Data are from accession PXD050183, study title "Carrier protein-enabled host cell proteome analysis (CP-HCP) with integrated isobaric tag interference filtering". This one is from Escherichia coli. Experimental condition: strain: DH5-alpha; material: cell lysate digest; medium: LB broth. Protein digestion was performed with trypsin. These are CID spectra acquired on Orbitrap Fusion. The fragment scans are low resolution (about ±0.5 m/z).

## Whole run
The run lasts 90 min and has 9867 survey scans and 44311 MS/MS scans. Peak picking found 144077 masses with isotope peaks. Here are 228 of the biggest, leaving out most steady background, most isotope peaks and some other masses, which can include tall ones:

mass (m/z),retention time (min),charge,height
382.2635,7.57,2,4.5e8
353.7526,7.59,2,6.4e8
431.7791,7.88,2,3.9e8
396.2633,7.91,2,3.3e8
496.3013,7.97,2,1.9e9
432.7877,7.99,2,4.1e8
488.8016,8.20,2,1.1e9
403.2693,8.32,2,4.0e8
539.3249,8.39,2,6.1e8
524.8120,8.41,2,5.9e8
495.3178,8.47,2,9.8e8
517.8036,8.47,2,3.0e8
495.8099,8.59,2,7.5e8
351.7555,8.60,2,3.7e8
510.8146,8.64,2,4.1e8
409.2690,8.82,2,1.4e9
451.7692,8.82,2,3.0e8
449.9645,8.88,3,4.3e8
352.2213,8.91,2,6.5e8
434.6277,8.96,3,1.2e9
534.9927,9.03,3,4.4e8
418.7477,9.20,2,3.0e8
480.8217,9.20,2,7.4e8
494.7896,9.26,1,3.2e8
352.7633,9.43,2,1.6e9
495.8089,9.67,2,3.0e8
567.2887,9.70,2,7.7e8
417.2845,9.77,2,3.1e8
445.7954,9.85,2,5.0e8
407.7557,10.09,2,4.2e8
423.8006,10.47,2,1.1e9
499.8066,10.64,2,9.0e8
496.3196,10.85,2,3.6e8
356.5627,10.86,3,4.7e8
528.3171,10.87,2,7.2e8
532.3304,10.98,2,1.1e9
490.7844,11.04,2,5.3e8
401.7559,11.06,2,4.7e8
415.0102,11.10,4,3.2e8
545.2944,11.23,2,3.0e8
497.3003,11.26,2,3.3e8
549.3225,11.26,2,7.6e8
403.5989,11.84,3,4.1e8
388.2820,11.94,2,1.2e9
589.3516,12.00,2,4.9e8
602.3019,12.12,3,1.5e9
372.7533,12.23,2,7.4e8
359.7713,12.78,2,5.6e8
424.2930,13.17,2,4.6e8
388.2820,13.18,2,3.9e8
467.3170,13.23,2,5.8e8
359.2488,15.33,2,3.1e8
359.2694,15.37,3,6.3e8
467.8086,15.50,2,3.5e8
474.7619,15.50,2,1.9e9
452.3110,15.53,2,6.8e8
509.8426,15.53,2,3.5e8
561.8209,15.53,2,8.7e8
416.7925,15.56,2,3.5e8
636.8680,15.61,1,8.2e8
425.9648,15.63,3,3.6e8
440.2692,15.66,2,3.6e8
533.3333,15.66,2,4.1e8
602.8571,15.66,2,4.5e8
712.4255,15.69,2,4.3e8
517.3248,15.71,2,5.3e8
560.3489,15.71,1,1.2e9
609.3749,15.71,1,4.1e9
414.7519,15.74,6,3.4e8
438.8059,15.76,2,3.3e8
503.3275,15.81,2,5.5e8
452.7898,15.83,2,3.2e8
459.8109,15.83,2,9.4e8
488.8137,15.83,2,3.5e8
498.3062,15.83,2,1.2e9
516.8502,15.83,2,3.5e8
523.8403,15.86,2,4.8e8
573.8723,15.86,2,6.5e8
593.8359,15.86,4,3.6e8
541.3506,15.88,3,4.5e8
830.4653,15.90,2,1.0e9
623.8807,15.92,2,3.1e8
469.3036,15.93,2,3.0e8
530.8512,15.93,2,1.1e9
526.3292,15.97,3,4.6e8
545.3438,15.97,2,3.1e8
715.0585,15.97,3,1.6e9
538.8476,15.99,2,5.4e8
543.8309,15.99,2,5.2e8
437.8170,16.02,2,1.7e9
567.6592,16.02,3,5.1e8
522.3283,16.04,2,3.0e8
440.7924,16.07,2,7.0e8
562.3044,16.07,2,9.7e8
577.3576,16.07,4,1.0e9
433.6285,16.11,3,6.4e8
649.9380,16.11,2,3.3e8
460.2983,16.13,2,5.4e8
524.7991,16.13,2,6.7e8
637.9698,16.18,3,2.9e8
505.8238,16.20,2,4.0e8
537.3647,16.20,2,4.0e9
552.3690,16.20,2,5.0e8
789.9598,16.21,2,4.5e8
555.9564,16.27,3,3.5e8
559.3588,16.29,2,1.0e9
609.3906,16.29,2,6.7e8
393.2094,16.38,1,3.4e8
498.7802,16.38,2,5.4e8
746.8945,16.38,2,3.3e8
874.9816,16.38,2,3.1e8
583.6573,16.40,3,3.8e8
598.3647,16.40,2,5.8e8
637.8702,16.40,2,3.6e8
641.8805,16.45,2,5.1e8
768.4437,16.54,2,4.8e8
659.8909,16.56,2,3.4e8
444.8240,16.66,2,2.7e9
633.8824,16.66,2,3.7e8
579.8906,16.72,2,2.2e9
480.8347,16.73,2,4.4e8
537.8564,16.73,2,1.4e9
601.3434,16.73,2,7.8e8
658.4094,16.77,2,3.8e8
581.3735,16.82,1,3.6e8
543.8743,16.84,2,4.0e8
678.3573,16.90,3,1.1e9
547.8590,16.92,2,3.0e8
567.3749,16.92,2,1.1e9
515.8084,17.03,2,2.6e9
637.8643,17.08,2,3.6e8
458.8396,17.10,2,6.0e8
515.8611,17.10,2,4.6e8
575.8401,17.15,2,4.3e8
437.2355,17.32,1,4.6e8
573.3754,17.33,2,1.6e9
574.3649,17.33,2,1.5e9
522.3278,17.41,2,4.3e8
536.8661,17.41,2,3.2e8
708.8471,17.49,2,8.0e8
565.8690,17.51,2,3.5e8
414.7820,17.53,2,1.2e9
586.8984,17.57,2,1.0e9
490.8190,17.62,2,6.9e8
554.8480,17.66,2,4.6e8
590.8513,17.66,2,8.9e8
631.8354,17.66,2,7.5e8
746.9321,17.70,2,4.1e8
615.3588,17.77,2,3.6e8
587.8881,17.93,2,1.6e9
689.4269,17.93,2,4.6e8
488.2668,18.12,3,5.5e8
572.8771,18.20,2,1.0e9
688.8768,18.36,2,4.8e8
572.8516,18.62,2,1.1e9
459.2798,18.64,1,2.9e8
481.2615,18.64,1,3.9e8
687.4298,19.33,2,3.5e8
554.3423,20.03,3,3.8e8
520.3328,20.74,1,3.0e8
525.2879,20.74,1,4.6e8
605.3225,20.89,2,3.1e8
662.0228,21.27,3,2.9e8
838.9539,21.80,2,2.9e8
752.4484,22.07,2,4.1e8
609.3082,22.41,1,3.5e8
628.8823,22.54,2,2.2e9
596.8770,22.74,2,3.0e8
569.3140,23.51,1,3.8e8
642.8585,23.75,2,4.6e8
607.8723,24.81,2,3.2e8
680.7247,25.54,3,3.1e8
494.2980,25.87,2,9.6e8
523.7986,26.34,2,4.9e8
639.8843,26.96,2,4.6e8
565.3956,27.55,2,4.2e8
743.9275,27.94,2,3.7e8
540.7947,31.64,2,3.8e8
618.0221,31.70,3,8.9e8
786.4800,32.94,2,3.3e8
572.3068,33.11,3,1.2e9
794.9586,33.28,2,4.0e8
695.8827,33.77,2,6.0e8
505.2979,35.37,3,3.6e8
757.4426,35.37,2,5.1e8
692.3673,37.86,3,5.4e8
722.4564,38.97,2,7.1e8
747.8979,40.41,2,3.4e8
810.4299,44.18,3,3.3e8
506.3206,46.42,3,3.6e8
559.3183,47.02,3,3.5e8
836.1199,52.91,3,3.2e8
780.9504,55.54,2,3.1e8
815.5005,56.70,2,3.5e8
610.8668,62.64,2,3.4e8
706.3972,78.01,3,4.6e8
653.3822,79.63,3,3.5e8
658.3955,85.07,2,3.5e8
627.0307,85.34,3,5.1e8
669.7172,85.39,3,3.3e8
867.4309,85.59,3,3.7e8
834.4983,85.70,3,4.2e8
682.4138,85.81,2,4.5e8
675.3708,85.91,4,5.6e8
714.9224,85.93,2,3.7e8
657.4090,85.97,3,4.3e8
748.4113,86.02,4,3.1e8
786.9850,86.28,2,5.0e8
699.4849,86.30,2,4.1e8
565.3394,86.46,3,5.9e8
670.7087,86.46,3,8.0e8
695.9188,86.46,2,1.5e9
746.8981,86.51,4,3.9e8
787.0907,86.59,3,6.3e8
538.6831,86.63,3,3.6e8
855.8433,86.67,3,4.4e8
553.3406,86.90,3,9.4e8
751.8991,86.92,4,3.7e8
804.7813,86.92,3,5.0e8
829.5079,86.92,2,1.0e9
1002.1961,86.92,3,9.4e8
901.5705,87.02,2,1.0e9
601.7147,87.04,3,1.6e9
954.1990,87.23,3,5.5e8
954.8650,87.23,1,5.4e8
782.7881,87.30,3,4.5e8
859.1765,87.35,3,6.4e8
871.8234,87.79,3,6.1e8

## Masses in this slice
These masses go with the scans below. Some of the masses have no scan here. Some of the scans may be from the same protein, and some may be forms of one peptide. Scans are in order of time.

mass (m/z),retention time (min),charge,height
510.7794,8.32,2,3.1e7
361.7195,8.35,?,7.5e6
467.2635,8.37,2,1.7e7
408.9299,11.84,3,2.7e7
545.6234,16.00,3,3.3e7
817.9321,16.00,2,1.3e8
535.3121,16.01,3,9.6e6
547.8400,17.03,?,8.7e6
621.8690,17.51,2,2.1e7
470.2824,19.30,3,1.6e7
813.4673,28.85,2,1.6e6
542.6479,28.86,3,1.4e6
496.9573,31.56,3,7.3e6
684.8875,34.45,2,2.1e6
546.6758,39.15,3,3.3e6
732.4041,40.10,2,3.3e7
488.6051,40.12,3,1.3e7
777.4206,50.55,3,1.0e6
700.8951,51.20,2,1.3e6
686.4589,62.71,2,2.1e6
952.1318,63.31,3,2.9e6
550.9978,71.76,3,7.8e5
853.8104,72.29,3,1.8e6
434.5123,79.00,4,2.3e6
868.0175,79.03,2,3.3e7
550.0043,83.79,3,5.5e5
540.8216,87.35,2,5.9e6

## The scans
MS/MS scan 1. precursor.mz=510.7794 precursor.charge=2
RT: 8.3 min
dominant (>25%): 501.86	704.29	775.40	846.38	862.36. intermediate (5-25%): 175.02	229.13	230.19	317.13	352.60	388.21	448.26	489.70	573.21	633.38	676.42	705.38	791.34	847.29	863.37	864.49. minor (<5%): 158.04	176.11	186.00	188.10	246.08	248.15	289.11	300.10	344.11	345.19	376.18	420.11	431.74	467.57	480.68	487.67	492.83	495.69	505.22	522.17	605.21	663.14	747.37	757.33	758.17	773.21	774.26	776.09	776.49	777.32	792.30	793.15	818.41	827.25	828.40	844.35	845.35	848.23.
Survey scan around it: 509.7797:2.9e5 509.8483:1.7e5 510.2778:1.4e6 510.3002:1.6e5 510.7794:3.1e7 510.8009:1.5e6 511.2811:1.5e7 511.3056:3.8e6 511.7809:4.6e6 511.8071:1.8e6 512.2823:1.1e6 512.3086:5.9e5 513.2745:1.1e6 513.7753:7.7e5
Peptide candidates:
1) [TMT6plex]-SMGQAAAR, probability 0.99
Protein: Malate dehydrogenase (mdh, P61891)
Explained peaks: 158.04 y(1)-NH3 | 175.02 y(1) | 229.13 y(2)-NH3 | 246.08 y(2) | 289.11 a(1) | 300.10 y(3)-NH3 | 317.13 y(3) or b(1) | 352.60 y(7)++ | 388.21 y(4) | 420.11 a(2) | 448.26 b(2) | 501.86 prec-H2O++ | 505.22 b(3) | 573.21 y(6) | 633.38 b(4) | 704.29 y(7) | 705.38 y(7) isotope | 775.40 b(6) | 818.41 a(7) | 846.38 b(7) | 847.29 b(7) isotope

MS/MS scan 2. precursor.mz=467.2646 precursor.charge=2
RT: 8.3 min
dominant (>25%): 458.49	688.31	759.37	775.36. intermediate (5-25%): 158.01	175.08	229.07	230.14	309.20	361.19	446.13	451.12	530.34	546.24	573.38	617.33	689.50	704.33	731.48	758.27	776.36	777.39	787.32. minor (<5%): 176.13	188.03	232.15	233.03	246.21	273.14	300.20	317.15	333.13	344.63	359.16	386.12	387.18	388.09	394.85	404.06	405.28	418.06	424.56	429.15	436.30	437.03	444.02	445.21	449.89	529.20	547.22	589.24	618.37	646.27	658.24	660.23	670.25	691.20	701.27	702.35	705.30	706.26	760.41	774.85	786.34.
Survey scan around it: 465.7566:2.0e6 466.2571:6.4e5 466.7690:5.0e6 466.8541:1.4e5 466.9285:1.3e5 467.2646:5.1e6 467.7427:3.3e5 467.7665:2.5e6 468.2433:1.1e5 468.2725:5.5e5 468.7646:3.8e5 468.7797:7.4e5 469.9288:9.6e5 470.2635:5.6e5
Compared with scan 1, this peptide measures about 87.03 Da lighter. The peaks in common include scan 1's y(1), y(2) and y(6). Shifted by that mass: that scan's b(2) to 361.19 (b(1) here), b(4) to 546.24 (b(3) here), b(6) to 688.31 (b(5) here), b(7) to 759.37 (b(6) here).
Peptide candidates:
1) [TMT6plex]-MGQAAAR, probability 0.99
Protein: Malate dehydrogenase (mdh, P61891)
Explained peaks: 158.01 y(1)-NH3 | 175.08 y(1) | 229.07 y(2)-NH3 | 246.21 y(2) | 300.20 y(3)-NH3 | 317.15 y(3) | 333.13 a(1) | 361.19 b(1) | 458.49 prec-H2O++ | 529.20 b(3)-NH3 | 546.24 b(3) | 547.22 b(3) isotope | 573.38 y(6) | 617.33 b(4) | 618.37 b(4) isotope | 688.31 b(5) | 689.50 b(5) isotope | 759.37 b(6) | 760.41 b(6) isotope

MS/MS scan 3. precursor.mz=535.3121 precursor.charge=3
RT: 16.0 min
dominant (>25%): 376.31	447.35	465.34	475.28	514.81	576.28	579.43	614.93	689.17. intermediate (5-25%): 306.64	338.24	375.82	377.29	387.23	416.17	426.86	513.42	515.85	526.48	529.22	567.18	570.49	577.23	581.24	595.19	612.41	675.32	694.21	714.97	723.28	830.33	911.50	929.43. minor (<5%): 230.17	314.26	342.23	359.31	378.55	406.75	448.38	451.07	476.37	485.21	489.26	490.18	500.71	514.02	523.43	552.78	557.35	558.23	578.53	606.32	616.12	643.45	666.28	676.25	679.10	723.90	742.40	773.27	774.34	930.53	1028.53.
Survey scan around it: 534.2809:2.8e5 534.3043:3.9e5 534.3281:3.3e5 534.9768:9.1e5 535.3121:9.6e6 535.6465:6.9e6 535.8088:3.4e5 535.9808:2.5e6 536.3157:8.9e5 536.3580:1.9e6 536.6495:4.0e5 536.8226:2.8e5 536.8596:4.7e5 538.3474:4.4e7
Peptide candidates:
1) [TMT6plex]-QNAGTEVVEAK[TMT6plex], probability 0.99
Protein: Malate dehydrogenase (mdh, P61891)
Explained peaks: 376.31 y(1) | 377.29 y(1) isotope | 416.17 b(6)++ | 447.35 y(2) | 448.38 y(2) isotope | 465.34 b(7)++ | 514.81 b(8)++ | 576.28 y(3) | 577.23 y(3) isotope | 579.43 b(9)++ | 614.93 b(10)++ | 675.32 y(4) | 676.25 y(4) isotope | 830.33 b(6) | 929.43 b(7) | 930.53 b(7) isotope | 1028.53 b(8)

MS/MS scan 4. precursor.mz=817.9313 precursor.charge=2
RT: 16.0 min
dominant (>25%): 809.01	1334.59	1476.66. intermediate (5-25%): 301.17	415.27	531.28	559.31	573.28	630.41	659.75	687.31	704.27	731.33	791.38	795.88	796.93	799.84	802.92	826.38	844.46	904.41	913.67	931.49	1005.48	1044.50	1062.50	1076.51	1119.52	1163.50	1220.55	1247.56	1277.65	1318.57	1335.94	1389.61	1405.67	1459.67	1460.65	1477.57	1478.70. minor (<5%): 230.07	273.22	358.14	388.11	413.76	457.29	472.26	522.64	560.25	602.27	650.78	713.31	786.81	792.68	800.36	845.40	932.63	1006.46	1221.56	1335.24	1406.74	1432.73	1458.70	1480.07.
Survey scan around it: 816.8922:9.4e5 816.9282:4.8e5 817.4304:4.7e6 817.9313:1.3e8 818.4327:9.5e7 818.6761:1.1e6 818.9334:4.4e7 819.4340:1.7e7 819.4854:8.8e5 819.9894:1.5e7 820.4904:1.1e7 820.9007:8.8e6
Compared with scan 1, this peptide measures about 614.30 Da heavier. The peaks in common include scan 1's y(4), y(6) and y(7). Shifted by that mass: that scan's b(2) to 1062.50 (b(10) here), b(3) to 1119.52 (b(11) here), b(4) to 1247.56 (b(12) here), b(6) to 1389.61 (b(14) here), b(7) to 1460.65 (b(15) here).
Peptide candidates:
1) [TMT6plex]-AGGGSATLSMGQAAAR, probability 0.99
Protein: Malate dehydrogenase (mdh, P61891)
Explained peaks: 273.22 a(1) | 301.17 b(1) | 358.14 b(2) | 388.11 y(4) | 415.27 b(3) | 472.26 b(4) | 531.28 a(5) | 559.31 b(5) | 560.25 b(5) isotope | 573.28 y(6) | 602.27 a(6) | 630.41 b(6) or y(14)-H2O++ | 687.31 y(7)-NH3 | 704.27 y(7) | 713.31 b(7)-H2O | 731.33 b(7) | 791.38 y(8) | 809.01 prec-H2O++ | 826.38 b(8)-H2O | 844.46 b(8) | 845.40 b(8) isotope | 904.41 y(9) | 931.49 b(9) | 932.63 b(9) isotope | 1005.48 y(10) | 1006.46 y(10) isotope | 1044.50 b(10)-H2O | 1062.50 b(10) | 1076.51 y(11) | 1119.52 b(11) | 1163.50 y(12) | 1220.55 y(13) | 1221.56 y(13) isotope | 1247.56 b(12) | 1277.65 y(14) | 1318.57 b(13) | 1334.59 y(15) | 1389.61 b(14) | 1432.73 a(15) | 1460.65 b(15)

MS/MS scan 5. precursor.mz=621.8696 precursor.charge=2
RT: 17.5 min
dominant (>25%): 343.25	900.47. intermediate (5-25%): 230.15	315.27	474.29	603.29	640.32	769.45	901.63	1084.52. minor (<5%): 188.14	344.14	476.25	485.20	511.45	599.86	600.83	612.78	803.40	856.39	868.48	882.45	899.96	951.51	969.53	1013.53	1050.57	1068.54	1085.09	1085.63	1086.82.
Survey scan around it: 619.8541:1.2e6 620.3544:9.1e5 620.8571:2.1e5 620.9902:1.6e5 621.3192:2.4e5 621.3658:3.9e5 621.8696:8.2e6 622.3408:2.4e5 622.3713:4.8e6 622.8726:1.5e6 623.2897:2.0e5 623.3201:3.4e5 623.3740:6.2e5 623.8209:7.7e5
Peptide candidates:
1) [TMT6plex]-IPAEEVTVR, probability 0.99
Protein: Argininosuccinate synthase (argG, P0A6E4)
Explained peaks: 315.27 a(1) | 343.25 b(1) | 474.29 y(4) | 603.29 y(5) | 612.78 prec-H2O++ | 640.32 b(4) | 769.45 b(5) | 868.48 b(6) | 882.45 y(8)-H2O | 900.47 y(8) | 901.63 y(8) isotope | 951.51 b(7)-H2O | 969.53 b(7) | 1050.57 b(8)-H2O | 1068.54 b(8)

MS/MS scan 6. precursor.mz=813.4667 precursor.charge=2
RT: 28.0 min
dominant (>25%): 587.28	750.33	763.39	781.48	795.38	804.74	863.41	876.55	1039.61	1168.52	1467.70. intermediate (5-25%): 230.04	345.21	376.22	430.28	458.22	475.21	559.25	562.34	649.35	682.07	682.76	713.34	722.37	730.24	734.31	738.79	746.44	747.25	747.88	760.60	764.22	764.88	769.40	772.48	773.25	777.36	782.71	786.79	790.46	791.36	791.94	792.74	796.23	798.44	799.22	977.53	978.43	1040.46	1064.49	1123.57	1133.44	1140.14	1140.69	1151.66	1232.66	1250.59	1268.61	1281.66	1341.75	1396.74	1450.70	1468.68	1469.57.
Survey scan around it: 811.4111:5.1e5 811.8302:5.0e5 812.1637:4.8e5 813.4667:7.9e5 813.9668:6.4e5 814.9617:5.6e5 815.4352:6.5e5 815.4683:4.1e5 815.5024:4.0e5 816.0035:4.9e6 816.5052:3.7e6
Peptide candidates:
1) [TMT6plex]-DLEYLNSSVK[TMT6plex], probability 0.99
Protein: Argininosuccinate synthase (argG, P0A6E4)
Explained peaks: 345.21 b(1) | 376.22 y(1) | 430.28 a(2) | 458.22 b(2) | 475.21 y(2) | 559.25 a(3) | 562.34 y(3) | 587.28 b(3) | 649.35 y(4) | 722.37 a(4) | 746.44 y(5)-NH3 | 750.33 b(4) | 763.39 y(5) | 764.22 y(5) isotope | 804.74 prec-H2O++ | 863.41 b(5) | 876.55 y(6) | 977.53 b(6) | 978.43 b(6) isotope | 1039.61 y(7) | 1040.46 y(7) isotope | 1064.49 b(7) | 1123.57 a(8) | 1133.44 b(8)-H2O | 1151.66 b(8) or y(8)-NH3 | 1168.52 y(8) | 1232.66 b(9)-H2O | 1250.59 b(9) | 1281.66 y(9)

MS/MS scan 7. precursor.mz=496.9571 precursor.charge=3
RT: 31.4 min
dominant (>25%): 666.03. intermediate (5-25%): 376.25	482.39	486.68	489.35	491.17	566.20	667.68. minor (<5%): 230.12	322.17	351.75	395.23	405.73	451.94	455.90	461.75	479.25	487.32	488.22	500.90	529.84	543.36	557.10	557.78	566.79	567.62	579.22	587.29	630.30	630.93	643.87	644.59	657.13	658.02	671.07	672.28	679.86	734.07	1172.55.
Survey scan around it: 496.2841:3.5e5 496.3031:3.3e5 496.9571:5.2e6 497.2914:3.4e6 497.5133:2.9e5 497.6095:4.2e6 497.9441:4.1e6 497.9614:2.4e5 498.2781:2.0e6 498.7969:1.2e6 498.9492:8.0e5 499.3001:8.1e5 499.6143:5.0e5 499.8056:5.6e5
Peptide candidates:
1) [TMT6plex]-SNTFVAELK[TMT6plex] and a sodium ion in place of a proton (+21.982 Da), position not fixed by the fragments, probability 0.40
Protein: Malate dehydrogenase (mdh, P61891), if the peptide is right
Explained peaks: 376.25 y(1) | 489.35 y(2) | 491.17 prec-H2O+++ | 500.90 b(7)++ | 1172.55 y(8)

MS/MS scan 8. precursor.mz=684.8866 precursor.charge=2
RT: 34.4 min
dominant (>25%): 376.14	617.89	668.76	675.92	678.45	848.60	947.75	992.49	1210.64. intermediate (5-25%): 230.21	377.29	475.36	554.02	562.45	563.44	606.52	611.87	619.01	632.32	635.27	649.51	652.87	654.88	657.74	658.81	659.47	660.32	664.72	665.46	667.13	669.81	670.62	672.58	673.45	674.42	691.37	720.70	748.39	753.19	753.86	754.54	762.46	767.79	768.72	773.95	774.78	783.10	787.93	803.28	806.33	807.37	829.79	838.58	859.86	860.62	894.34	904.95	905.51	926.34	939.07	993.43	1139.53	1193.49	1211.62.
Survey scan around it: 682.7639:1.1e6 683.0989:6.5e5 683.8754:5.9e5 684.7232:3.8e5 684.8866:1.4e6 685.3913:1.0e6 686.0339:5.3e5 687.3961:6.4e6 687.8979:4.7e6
Peptide candidates:
1) [TMT6plex]-FWDESVK[TMT6plex], probability 0.99
Protein: Argininosuccinate synthase (argG, P0A6E4)
Explained peaks: 376.14 y(1) | 475.36 y(2) | 562.45 y(3) | 673.45 y(4)-H2O | 674.42 y(4)-H2O isotope | 675.92 prec-H2O++ | 678.45 b(3) | 691.37 y(4) | 806.33 y(5) | 807.37 b(4) | 894.34 b(5) | 992.49 y(6)

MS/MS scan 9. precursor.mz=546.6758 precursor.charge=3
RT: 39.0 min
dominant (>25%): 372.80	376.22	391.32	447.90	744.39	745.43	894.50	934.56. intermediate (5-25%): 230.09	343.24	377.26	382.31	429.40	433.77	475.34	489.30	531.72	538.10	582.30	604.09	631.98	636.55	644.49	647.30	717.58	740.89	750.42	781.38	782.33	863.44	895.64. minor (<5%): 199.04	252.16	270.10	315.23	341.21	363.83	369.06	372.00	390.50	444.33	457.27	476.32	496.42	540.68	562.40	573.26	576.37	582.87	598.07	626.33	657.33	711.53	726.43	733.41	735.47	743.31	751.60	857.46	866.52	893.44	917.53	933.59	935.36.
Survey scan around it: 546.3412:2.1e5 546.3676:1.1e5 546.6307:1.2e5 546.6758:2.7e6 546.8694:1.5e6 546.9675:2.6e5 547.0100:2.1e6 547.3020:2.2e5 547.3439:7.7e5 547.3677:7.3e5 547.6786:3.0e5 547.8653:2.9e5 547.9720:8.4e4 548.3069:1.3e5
Peptide candidates:
1) [TMT6plex]-VDLSHIPTAVK[TMT6plex], probability 0.98
Protein: Malate dehydrogenase (mdh, P61891)
Explained peaks: 372.80 y(5)++ | 376.22 y(1) | 377.26 y(1) isotope | 382.31 b(5)-H2O++ | 391.32 b(5)++ | 429.40 y(6)++ | 444.33 b(2) | 447.90 b(6)++ | 457.27 y(2)-H2O | 475.34 y(2) | 476.32 y(2) isotope | 489.30 y(7)-NH3++ or y(7)-H2O++ | 496.42 b(7)++ | 582.30 b(9)++ | 598.07 y(9)++ | 631.98 b(10)++ | 644.49 b(4) | 726.43 y(5)-H2O | 744.39 y(5) | 745.43 y(5) isotope | 781.38 b(5) | 782.33 b(5) isotope | 894.50 b(6) | 895.64 b(6) isotope

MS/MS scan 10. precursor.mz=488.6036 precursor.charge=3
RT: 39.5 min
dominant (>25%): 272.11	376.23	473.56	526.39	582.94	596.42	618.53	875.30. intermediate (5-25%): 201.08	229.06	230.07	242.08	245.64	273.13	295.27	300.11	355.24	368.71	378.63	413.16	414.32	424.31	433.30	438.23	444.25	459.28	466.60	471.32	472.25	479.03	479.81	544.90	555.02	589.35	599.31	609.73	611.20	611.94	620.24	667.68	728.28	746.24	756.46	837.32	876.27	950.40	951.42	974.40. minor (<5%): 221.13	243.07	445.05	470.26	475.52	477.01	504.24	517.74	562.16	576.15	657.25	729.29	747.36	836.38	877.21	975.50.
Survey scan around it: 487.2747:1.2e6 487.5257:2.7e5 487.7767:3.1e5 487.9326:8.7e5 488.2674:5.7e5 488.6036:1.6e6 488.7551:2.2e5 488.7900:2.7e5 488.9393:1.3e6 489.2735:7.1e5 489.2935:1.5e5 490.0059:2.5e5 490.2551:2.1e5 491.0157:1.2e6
Peptide candidates:
1) DIALGEEFVNK[TMT6plex], probability 0.99
Protein: Malate dehydrogenase (mdh, P61891)
Explained peaks: 201.08 a(2) | 229.06 b(2) | 245.64 y(2)++ | 272.11 a(3) | 295.27 y(3)++ | 300.11 b(3) | 368.71 y(4)++ | 376.23 y(1) | 413.16 b(4) | 414.32 b(4) isotope | 424.31 y(5)-H2O++ | 433.30 y(5)++ | 438.23 b(8)++ | 470.26 b(5) | 526.39 y(7)++ | 544.90 b(10)++ | 582.94 y(8)++ | 589.35 y(3) | 599.31 b(6) | 618.53 y(9)++ | 728.28 b(7) | 729.29 b(7) isotope | 875.30 b(8) | 876.27 b(8) isotope | 974.40 b(9) | 975.50 b(9) isotope

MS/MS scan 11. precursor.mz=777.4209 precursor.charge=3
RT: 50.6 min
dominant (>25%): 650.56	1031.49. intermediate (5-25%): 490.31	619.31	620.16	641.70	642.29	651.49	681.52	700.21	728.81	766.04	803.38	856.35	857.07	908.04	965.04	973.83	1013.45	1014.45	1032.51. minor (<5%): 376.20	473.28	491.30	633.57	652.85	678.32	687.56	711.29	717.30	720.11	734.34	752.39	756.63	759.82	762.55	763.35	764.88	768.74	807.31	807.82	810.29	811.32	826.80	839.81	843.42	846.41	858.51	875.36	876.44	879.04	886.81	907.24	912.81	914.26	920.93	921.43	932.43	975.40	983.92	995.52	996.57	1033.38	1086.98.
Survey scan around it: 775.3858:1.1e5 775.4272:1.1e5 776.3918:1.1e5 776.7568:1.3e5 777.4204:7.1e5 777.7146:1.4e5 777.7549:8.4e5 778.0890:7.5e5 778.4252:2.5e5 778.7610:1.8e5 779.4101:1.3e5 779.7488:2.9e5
Peptide candidates:
1) TGLLSSSAASGVPQVENLENK[TMT6plex], probability 0.99
Protein: Argininosuccinate synthase (argG, P0A6E4)
Explained peaks: 376.20 y(1) | 490.31 y(2) | 491.30 y(2) isotope | 619.31 y(3) | 620.16 y(3) isotope | 650.56 y(9)++ | 717.30 b(8) | 728.81 y(11)++ | 846.41 y(5) | 875.36 b(10) | 932.43 b(11) | 975.40 y(6) | 1013.45 b(12)-H2O | 1031.49 b(12) | 1032.51 b(12) isotope

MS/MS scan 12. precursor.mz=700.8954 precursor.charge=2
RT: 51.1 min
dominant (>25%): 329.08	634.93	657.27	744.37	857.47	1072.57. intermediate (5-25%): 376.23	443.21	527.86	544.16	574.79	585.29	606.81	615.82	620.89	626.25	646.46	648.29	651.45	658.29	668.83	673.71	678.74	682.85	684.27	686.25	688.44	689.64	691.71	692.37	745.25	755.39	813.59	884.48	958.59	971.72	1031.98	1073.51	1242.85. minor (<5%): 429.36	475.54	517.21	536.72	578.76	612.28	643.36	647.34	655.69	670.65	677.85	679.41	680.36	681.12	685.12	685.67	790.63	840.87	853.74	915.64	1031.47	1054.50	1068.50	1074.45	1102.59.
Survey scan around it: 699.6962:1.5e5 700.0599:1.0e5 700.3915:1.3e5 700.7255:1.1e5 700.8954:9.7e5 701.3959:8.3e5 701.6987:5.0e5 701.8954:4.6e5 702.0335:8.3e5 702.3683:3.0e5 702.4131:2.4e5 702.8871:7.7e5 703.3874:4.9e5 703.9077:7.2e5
Peptide candidates:
1) [TMT6plex]-AC[Carbamidomethyl]IGIITNPVN, probability 0.99
Protein: Malate dehydrogenase (mdh, P61891)
Explained peaks: 329.08 y(3) | 544.16 y(5) | 657.27 y(6) | 658.29 y(6) isotope | 691.71 prec-H2O++ | 744.37 b(5) | 745.25 b(5) isotope | 857.47 b(6) | 958.59 b(7) | 1054.50 b(8)-H2O | 1072.57 b(8) | 1073.51 b(8) isotope

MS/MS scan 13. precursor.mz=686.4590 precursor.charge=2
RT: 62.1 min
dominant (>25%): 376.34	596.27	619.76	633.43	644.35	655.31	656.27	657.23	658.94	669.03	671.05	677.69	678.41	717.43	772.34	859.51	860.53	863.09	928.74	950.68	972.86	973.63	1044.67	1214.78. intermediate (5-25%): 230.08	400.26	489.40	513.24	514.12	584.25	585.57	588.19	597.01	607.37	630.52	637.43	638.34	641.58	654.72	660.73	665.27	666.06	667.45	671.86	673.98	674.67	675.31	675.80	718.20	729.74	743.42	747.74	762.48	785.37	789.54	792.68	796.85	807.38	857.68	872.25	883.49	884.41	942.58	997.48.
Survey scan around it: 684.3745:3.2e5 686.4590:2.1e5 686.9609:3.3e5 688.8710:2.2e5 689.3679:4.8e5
Peptide candidates:
1) [TMT6plex]-VAIAAEVLK[TMT6plex], probability 0.99
Protein: Malate dehydrogenase (mdh, P61891)
Explained peaks: 376.34 y(1) | 400.26 b(2) | 489.40 y(2) | 513.24 b(3) | 584.25 b(4) | 588.19 y(3) | 637.43 b(5)-H2O | 655.31 b(5) | 677.69 prec-H2O++ | 717.43 y(4) | 859.51 y(6) | 883.49 b(7)

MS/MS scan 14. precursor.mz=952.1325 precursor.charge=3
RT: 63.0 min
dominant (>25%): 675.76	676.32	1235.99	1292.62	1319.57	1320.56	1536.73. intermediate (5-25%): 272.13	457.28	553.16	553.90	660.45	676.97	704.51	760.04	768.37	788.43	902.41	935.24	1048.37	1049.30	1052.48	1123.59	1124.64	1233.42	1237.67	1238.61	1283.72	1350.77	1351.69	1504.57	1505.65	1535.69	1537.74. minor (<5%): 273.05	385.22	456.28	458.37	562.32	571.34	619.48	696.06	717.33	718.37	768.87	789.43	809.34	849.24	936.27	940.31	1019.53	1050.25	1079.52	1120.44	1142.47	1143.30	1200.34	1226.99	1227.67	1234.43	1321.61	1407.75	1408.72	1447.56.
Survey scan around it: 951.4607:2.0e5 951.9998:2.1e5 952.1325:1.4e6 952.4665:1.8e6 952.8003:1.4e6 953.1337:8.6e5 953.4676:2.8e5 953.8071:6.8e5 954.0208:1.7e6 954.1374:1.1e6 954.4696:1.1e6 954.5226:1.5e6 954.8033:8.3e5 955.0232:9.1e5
Peptide candidates:
1) [TMT6plex]-GAVPYAYTANLGQPDEEDYDAIPR, probability 0.99
Protein: Argininosuccinate synthase (argG, P0A6E4)
Explained peaks: 272.13 y(2) | 385.22 y(3) | 456.28 y(4) | 457.28 b(3) | 458.37 b(3) isotope | 571.34 y(5) | 660.45 y(11)++ | 675.76 b(11)++ | 704.51 b(12)++ | 768.37 b(13)++ | 788.43 b(6) | 789.43 b(6) isotope | 809.34 y(14)++ | 1123.59 b(9) | 1124.64 b(9) isotope | 1235.99 b(21)++ | 1237.67 b(10) | 1319.57 y(11) | 1320.56 y(11) isotope | 1350.77 b(11) | 1351.69 b(11) isotope | 1407.75 b(12) | 1408.72 b(12) isotope | 1447.56 y(12) | 1504.57 y(13) | 1505.65 y(13) isotope | 1535.69 b(13) | 1536.73 b(13) isotope

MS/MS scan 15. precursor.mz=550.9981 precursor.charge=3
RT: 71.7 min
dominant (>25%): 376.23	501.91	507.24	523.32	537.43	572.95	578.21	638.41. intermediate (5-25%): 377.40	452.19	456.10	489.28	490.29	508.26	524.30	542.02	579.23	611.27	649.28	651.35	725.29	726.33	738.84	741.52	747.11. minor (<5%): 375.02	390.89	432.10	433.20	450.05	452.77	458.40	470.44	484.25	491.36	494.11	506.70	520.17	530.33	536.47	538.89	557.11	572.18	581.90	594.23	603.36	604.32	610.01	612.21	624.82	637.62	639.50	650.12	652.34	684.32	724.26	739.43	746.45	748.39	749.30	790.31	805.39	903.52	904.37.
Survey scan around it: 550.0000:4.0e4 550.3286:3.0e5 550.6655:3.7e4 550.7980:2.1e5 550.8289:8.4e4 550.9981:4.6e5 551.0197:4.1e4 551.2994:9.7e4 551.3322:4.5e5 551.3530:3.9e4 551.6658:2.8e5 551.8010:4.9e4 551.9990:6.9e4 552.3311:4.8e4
Peptide candidates:
1) [TMT6plex]-AVTGTMLVAAMK[TMT6plex], probability 0.99
Protein: Argininosuccinate synthase (argG, P0A6E4)
Explained peaks: 376.23 y(1) | 377.40 y(1) isotope | 501.91 b(8)++ | 507.24 y(2) | 508.26 y(2) isotope | 537.43 b(9)++ | 572.95 b(10)++ | 578.21 y(3) | 579.23 y(3) isotope | 638.41 b(11)++ | 649.28 y(4) | 650.12 y(4) isotope | 790.31 b(6) | 903.52 b(7) | 904.37 b(7) isotope

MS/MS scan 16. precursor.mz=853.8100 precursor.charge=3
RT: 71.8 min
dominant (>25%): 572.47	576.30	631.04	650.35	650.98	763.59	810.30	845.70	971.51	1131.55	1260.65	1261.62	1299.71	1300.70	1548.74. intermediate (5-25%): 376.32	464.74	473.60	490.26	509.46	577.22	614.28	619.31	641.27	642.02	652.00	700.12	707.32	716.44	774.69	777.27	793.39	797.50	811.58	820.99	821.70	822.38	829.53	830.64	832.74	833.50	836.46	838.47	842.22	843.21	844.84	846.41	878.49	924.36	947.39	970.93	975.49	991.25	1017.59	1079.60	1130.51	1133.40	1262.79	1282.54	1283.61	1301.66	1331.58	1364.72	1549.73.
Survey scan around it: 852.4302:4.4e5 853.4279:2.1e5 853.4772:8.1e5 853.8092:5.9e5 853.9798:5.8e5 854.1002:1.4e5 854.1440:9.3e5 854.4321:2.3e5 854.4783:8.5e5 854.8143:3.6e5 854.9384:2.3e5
Relative to scan 11, the neutral mass is about 229.17 Da heavier. Recurring here: scan 11's y(1), y(2), y(3), y(5), y(6) and y(9)++. Moved by the same mass: that scan's b(12) to 1260.65.
Peptide candidates:
1) [TMT6plex]-TGLLSSSAASGVPQVENLENK[TMT6plex], probability 0.99
Protein: Argininosuccinate synthase (argG, P0A6E4)
Explained peaks: 376.32 y(1) | 490.26 y(2) | 572.47 b(11)-H2O++ | 614.28 b(4) | 619.31 y(3) | 631.04 b(12)++ | 650.35 y(9)++ | 700.12 y(10)++ | 793.39 b(15)++ | 846.41 y(5) | 971.51 b(18)++ | 975.49 y(6) | 1017.59 b(9) | 1260.65 b(12) | 1261.62 b(12) isotope | 1299.71 y(9) | 1300.70 y(9) isotope

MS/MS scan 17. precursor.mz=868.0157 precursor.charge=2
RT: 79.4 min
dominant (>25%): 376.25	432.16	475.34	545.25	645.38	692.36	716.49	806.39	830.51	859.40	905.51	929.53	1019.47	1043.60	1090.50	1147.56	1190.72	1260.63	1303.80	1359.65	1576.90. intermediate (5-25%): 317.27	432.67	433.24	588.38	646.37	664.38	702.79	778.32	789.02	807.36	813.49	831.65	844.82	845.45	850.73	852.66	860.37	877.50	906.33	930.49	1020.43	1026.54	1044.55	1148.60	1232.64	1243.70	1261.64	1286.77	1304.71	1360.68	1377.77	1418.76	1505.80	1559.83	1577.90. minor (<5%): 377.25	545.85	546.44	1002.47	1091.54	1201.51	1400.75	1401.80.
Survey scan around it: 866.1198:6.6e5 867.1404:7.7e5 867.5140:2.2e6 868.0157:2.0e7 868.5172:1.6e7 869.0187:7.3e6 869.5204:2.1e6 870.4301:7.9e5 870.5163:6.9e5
Peptide candidates:
1) [TMT6plex]-SDLFNVNAGIVK[TMT6plex], probability 0.99
Protein: Malate dehydrogenase (mdh, P61891)
Explained peaks: 317.27 b(1) | 376.25 y(1) | 377.25 y(1) isotope | 432.16 b(2) | 475.34 y(2) | 545.25 b(3) | 588.38 y(3) | 645.38 y(4) | 646.37 y(4) isotope | 664.38 a(4) | 692.36 b(4) | 716.49 y(5) | 778.32 a(5) | 806.39 b(5) | 807.36 b(5) isotope | 813.49 y(6)-NH3 | 830.51 y(6) | 831.65 y(6) isotope | 859.40 prec-H2O++ | 877.50 a(6) | 905.51 b(6) | 906.33 b(6) isotope | 929.53 y(7) | 930.49 y(7) isotope | 1002.47 b(7)-NH3 | 1019.47 b(7) | 1020.43 b(7) isotope | 1026.54 y(8)-NH3 | 1043.60 y(8) | 1044.55 y(8) isotope | 1090.50 b(8) | 1091.54 b(8) isotope | 1147.56 b(9) | 1148.60 b(9) isotope | 1190.72 y(9) | 1232.64 a(10) | 1243.70 b(10)-NH3 | 1260.63 b(10) | 1261.64 b(10) isotope | 1286.77 y(10)-NH3 | 1303.80 y(10) | 1304.71 y(10) isotope | 1359.65 b(11) | 1360.68 b(11) isotope | 1400.75 y(11)-H2O | 1401.80 y(11)-NH3 | 1418.76 y(11)

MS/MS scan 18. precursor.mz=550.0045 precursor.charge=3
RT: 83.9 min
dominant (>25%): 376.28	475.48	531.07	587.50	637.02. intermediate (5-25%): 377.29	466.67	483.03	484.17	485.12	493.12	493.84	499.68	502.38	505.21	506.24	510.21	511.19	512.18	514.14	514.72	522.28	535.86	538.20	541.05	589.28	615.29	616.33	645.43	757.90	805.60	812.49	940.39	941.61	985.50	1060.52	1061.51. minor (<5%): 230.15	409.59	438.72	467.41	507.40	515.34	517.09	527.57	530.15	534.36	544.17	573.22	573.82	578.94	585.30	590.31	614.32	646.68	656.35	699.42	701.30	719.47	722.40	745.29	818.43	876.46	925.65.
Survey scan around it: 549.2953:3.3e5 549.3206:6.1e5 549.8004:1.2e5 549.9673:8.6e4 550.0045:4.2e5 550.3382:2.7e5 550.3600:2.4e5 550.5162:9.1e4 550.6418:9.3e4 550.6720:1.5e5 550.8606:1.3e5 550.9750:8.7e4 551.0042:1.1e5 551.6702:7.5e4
Relative to scan 17, this peptide measures about 87.03 Da lighter. Shared peaks include that scan's y(1), y(2) and y(4). Shifted by that mass: scan 17's b(5) to 719.47 (b(4) here), b(6) to 818.43 (b(5) here), b(9) to 1060.52 (b(8) here).
Peptide candidates:
1) [TMT6plex]-DLFNVNAGIVK[TMT6plex], probability 0.99
Protein: Malate dehydrogenase (mdh, P61891)
Explained peaks: 376.28 y(1) | 377.29 y(1) isotope | 475.48 y(2) | 502.38 b(7)++ | 531.07 b(8)++ | 587.50 b(9)++ | 637.02 b(10)++ | 645.43 y(4) | 719.47 b(4) | 818.43 b(5) | 985.50 b(7)-H2O | 1060.52 b(8) | 1061.51 b(8) isotope

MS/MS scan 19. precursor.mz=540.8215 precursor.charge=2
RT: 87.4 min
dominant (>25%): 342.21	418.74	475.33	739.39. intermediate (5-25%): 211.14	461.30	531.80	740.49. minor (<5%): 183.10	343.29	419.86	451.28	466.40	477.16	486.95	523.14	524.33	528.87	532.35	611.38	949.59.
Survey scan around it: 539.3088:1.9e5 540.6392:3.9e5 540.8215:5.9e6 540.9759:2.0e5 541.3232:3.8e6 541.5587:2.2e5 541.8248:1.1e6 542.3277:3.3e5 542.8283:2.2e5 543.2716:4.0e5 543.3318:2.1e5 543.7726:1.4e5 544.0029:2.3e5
Peptide candidates:
1) [TMT6plex]-FFSQPLL, probability 0.98
Protein: Malate dehydrogenase (mdh, P61891)
Explained peaks: 342.21 y(3) | 524.33 b(2) | 531.80 prec-H2O++ | 611.38 b(3) | 739.39 b(4) | 740.49 b(4) isotope | 949.59 b(6)

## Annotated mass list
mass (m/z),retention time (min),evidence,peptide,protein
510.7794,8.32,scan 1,[TMT6plex]-SMGQAAAR,mdh
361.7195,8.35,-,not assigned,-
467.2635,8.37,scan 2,[TMT6plex]-MGQAAAR,mdh
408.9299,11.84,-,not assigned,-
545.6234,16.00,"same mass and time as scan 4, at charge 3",[TMT6plex]-AGGGSATLSMGQAAAR,mdh
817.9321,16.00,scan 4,[TMT6plex]-AGGGSATLSMGQAAAR,mdh
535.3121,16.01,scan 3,[TMT6plex]-QNAGTEVVEAK[TMT6plex],mdh
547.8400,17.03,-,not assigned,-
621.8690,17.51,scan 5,[TMT6plex]-IPAEEVTVR,argG
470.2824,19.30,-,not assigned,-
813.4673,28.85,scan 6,[TMT6plex]-DLEYLNSSVK[TMT6plex],argG
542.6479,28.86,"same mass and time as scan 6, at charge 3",[TMT6plex]-DLEYLNSSVK[TMT6plex],argG
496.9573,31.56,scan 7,[TMT6plex]-SNTFVAELK[TMT6plex] with a sodium ion in place of a proton (+21.982 Da) (unlocalised) (only a guess),"mdh, if the peptide is right"
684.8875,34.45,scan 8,[TMT6plex]-FWDESVK[TMT6plex],argG
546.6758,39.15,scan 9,[TMT6plex]-VDLSHIPTAVK[TMT6plex],mdh
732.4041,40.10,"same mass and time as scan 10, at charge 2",DIALGEEFVNK[TMT6plex],mdh
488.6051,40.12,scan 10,DIALGEEFVNK[TMT6plex],mdh
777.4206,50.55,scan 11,TGLLSSSAASGVPQVENLENK[TMT6plex],argG
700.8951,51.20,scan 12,[TMT6plex]-AC[Carbamidomethyl]IGIITNPVN,mdh
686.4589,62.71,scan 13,[TMT6plex]-VAIAAEVLK[TMT6plex],mdh
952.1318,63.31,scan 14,[TMT6plex]-GAVPYAYTANLGQPDEEDYDAIPR,argG
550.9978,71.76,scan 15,[TMT6plex]-AVTGTMLVAAMK[TMT6plex],argG
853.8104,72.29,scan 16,[TMT6plex]-TGLLSSSAASGVPQVENLENK[TMT6plex],argG
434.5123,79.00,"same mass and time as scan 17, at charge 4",[TMT6plex]-SDLFNVNAGIVK[TMT6plex],mdh
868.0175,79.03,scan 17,[TMT6plex]-SDLFNVNAGIVK[TMT6plex],mdh
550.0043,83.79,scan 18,[TMT6plex]-DLFNVNAGIVK[TMT6plex],mdh
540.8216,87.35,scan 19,[TMT6plex]-FFSQPLL,mdh

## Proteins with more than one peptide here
- Scans 1, 2, 3, 4, 9, 10, 12, 13, 17, 18 and 19: 11 peptides of Malate dehydrogenase (mdh, P61891). These scans cover residues 44-54, 88-99, 112-122, 125-133, 207-233, 263-269 and 302-312 of its 312 residues. Scan 7 may belong here too.
- Scans 5, 6, 8, 11, 14, 15 and 16: 6 peptides of Argininosuccinate synthase (argG, P0A6E4). These scans cover residues 35-58, 108-119, 206-215, 225-240 and 425-445 of its 447 residues.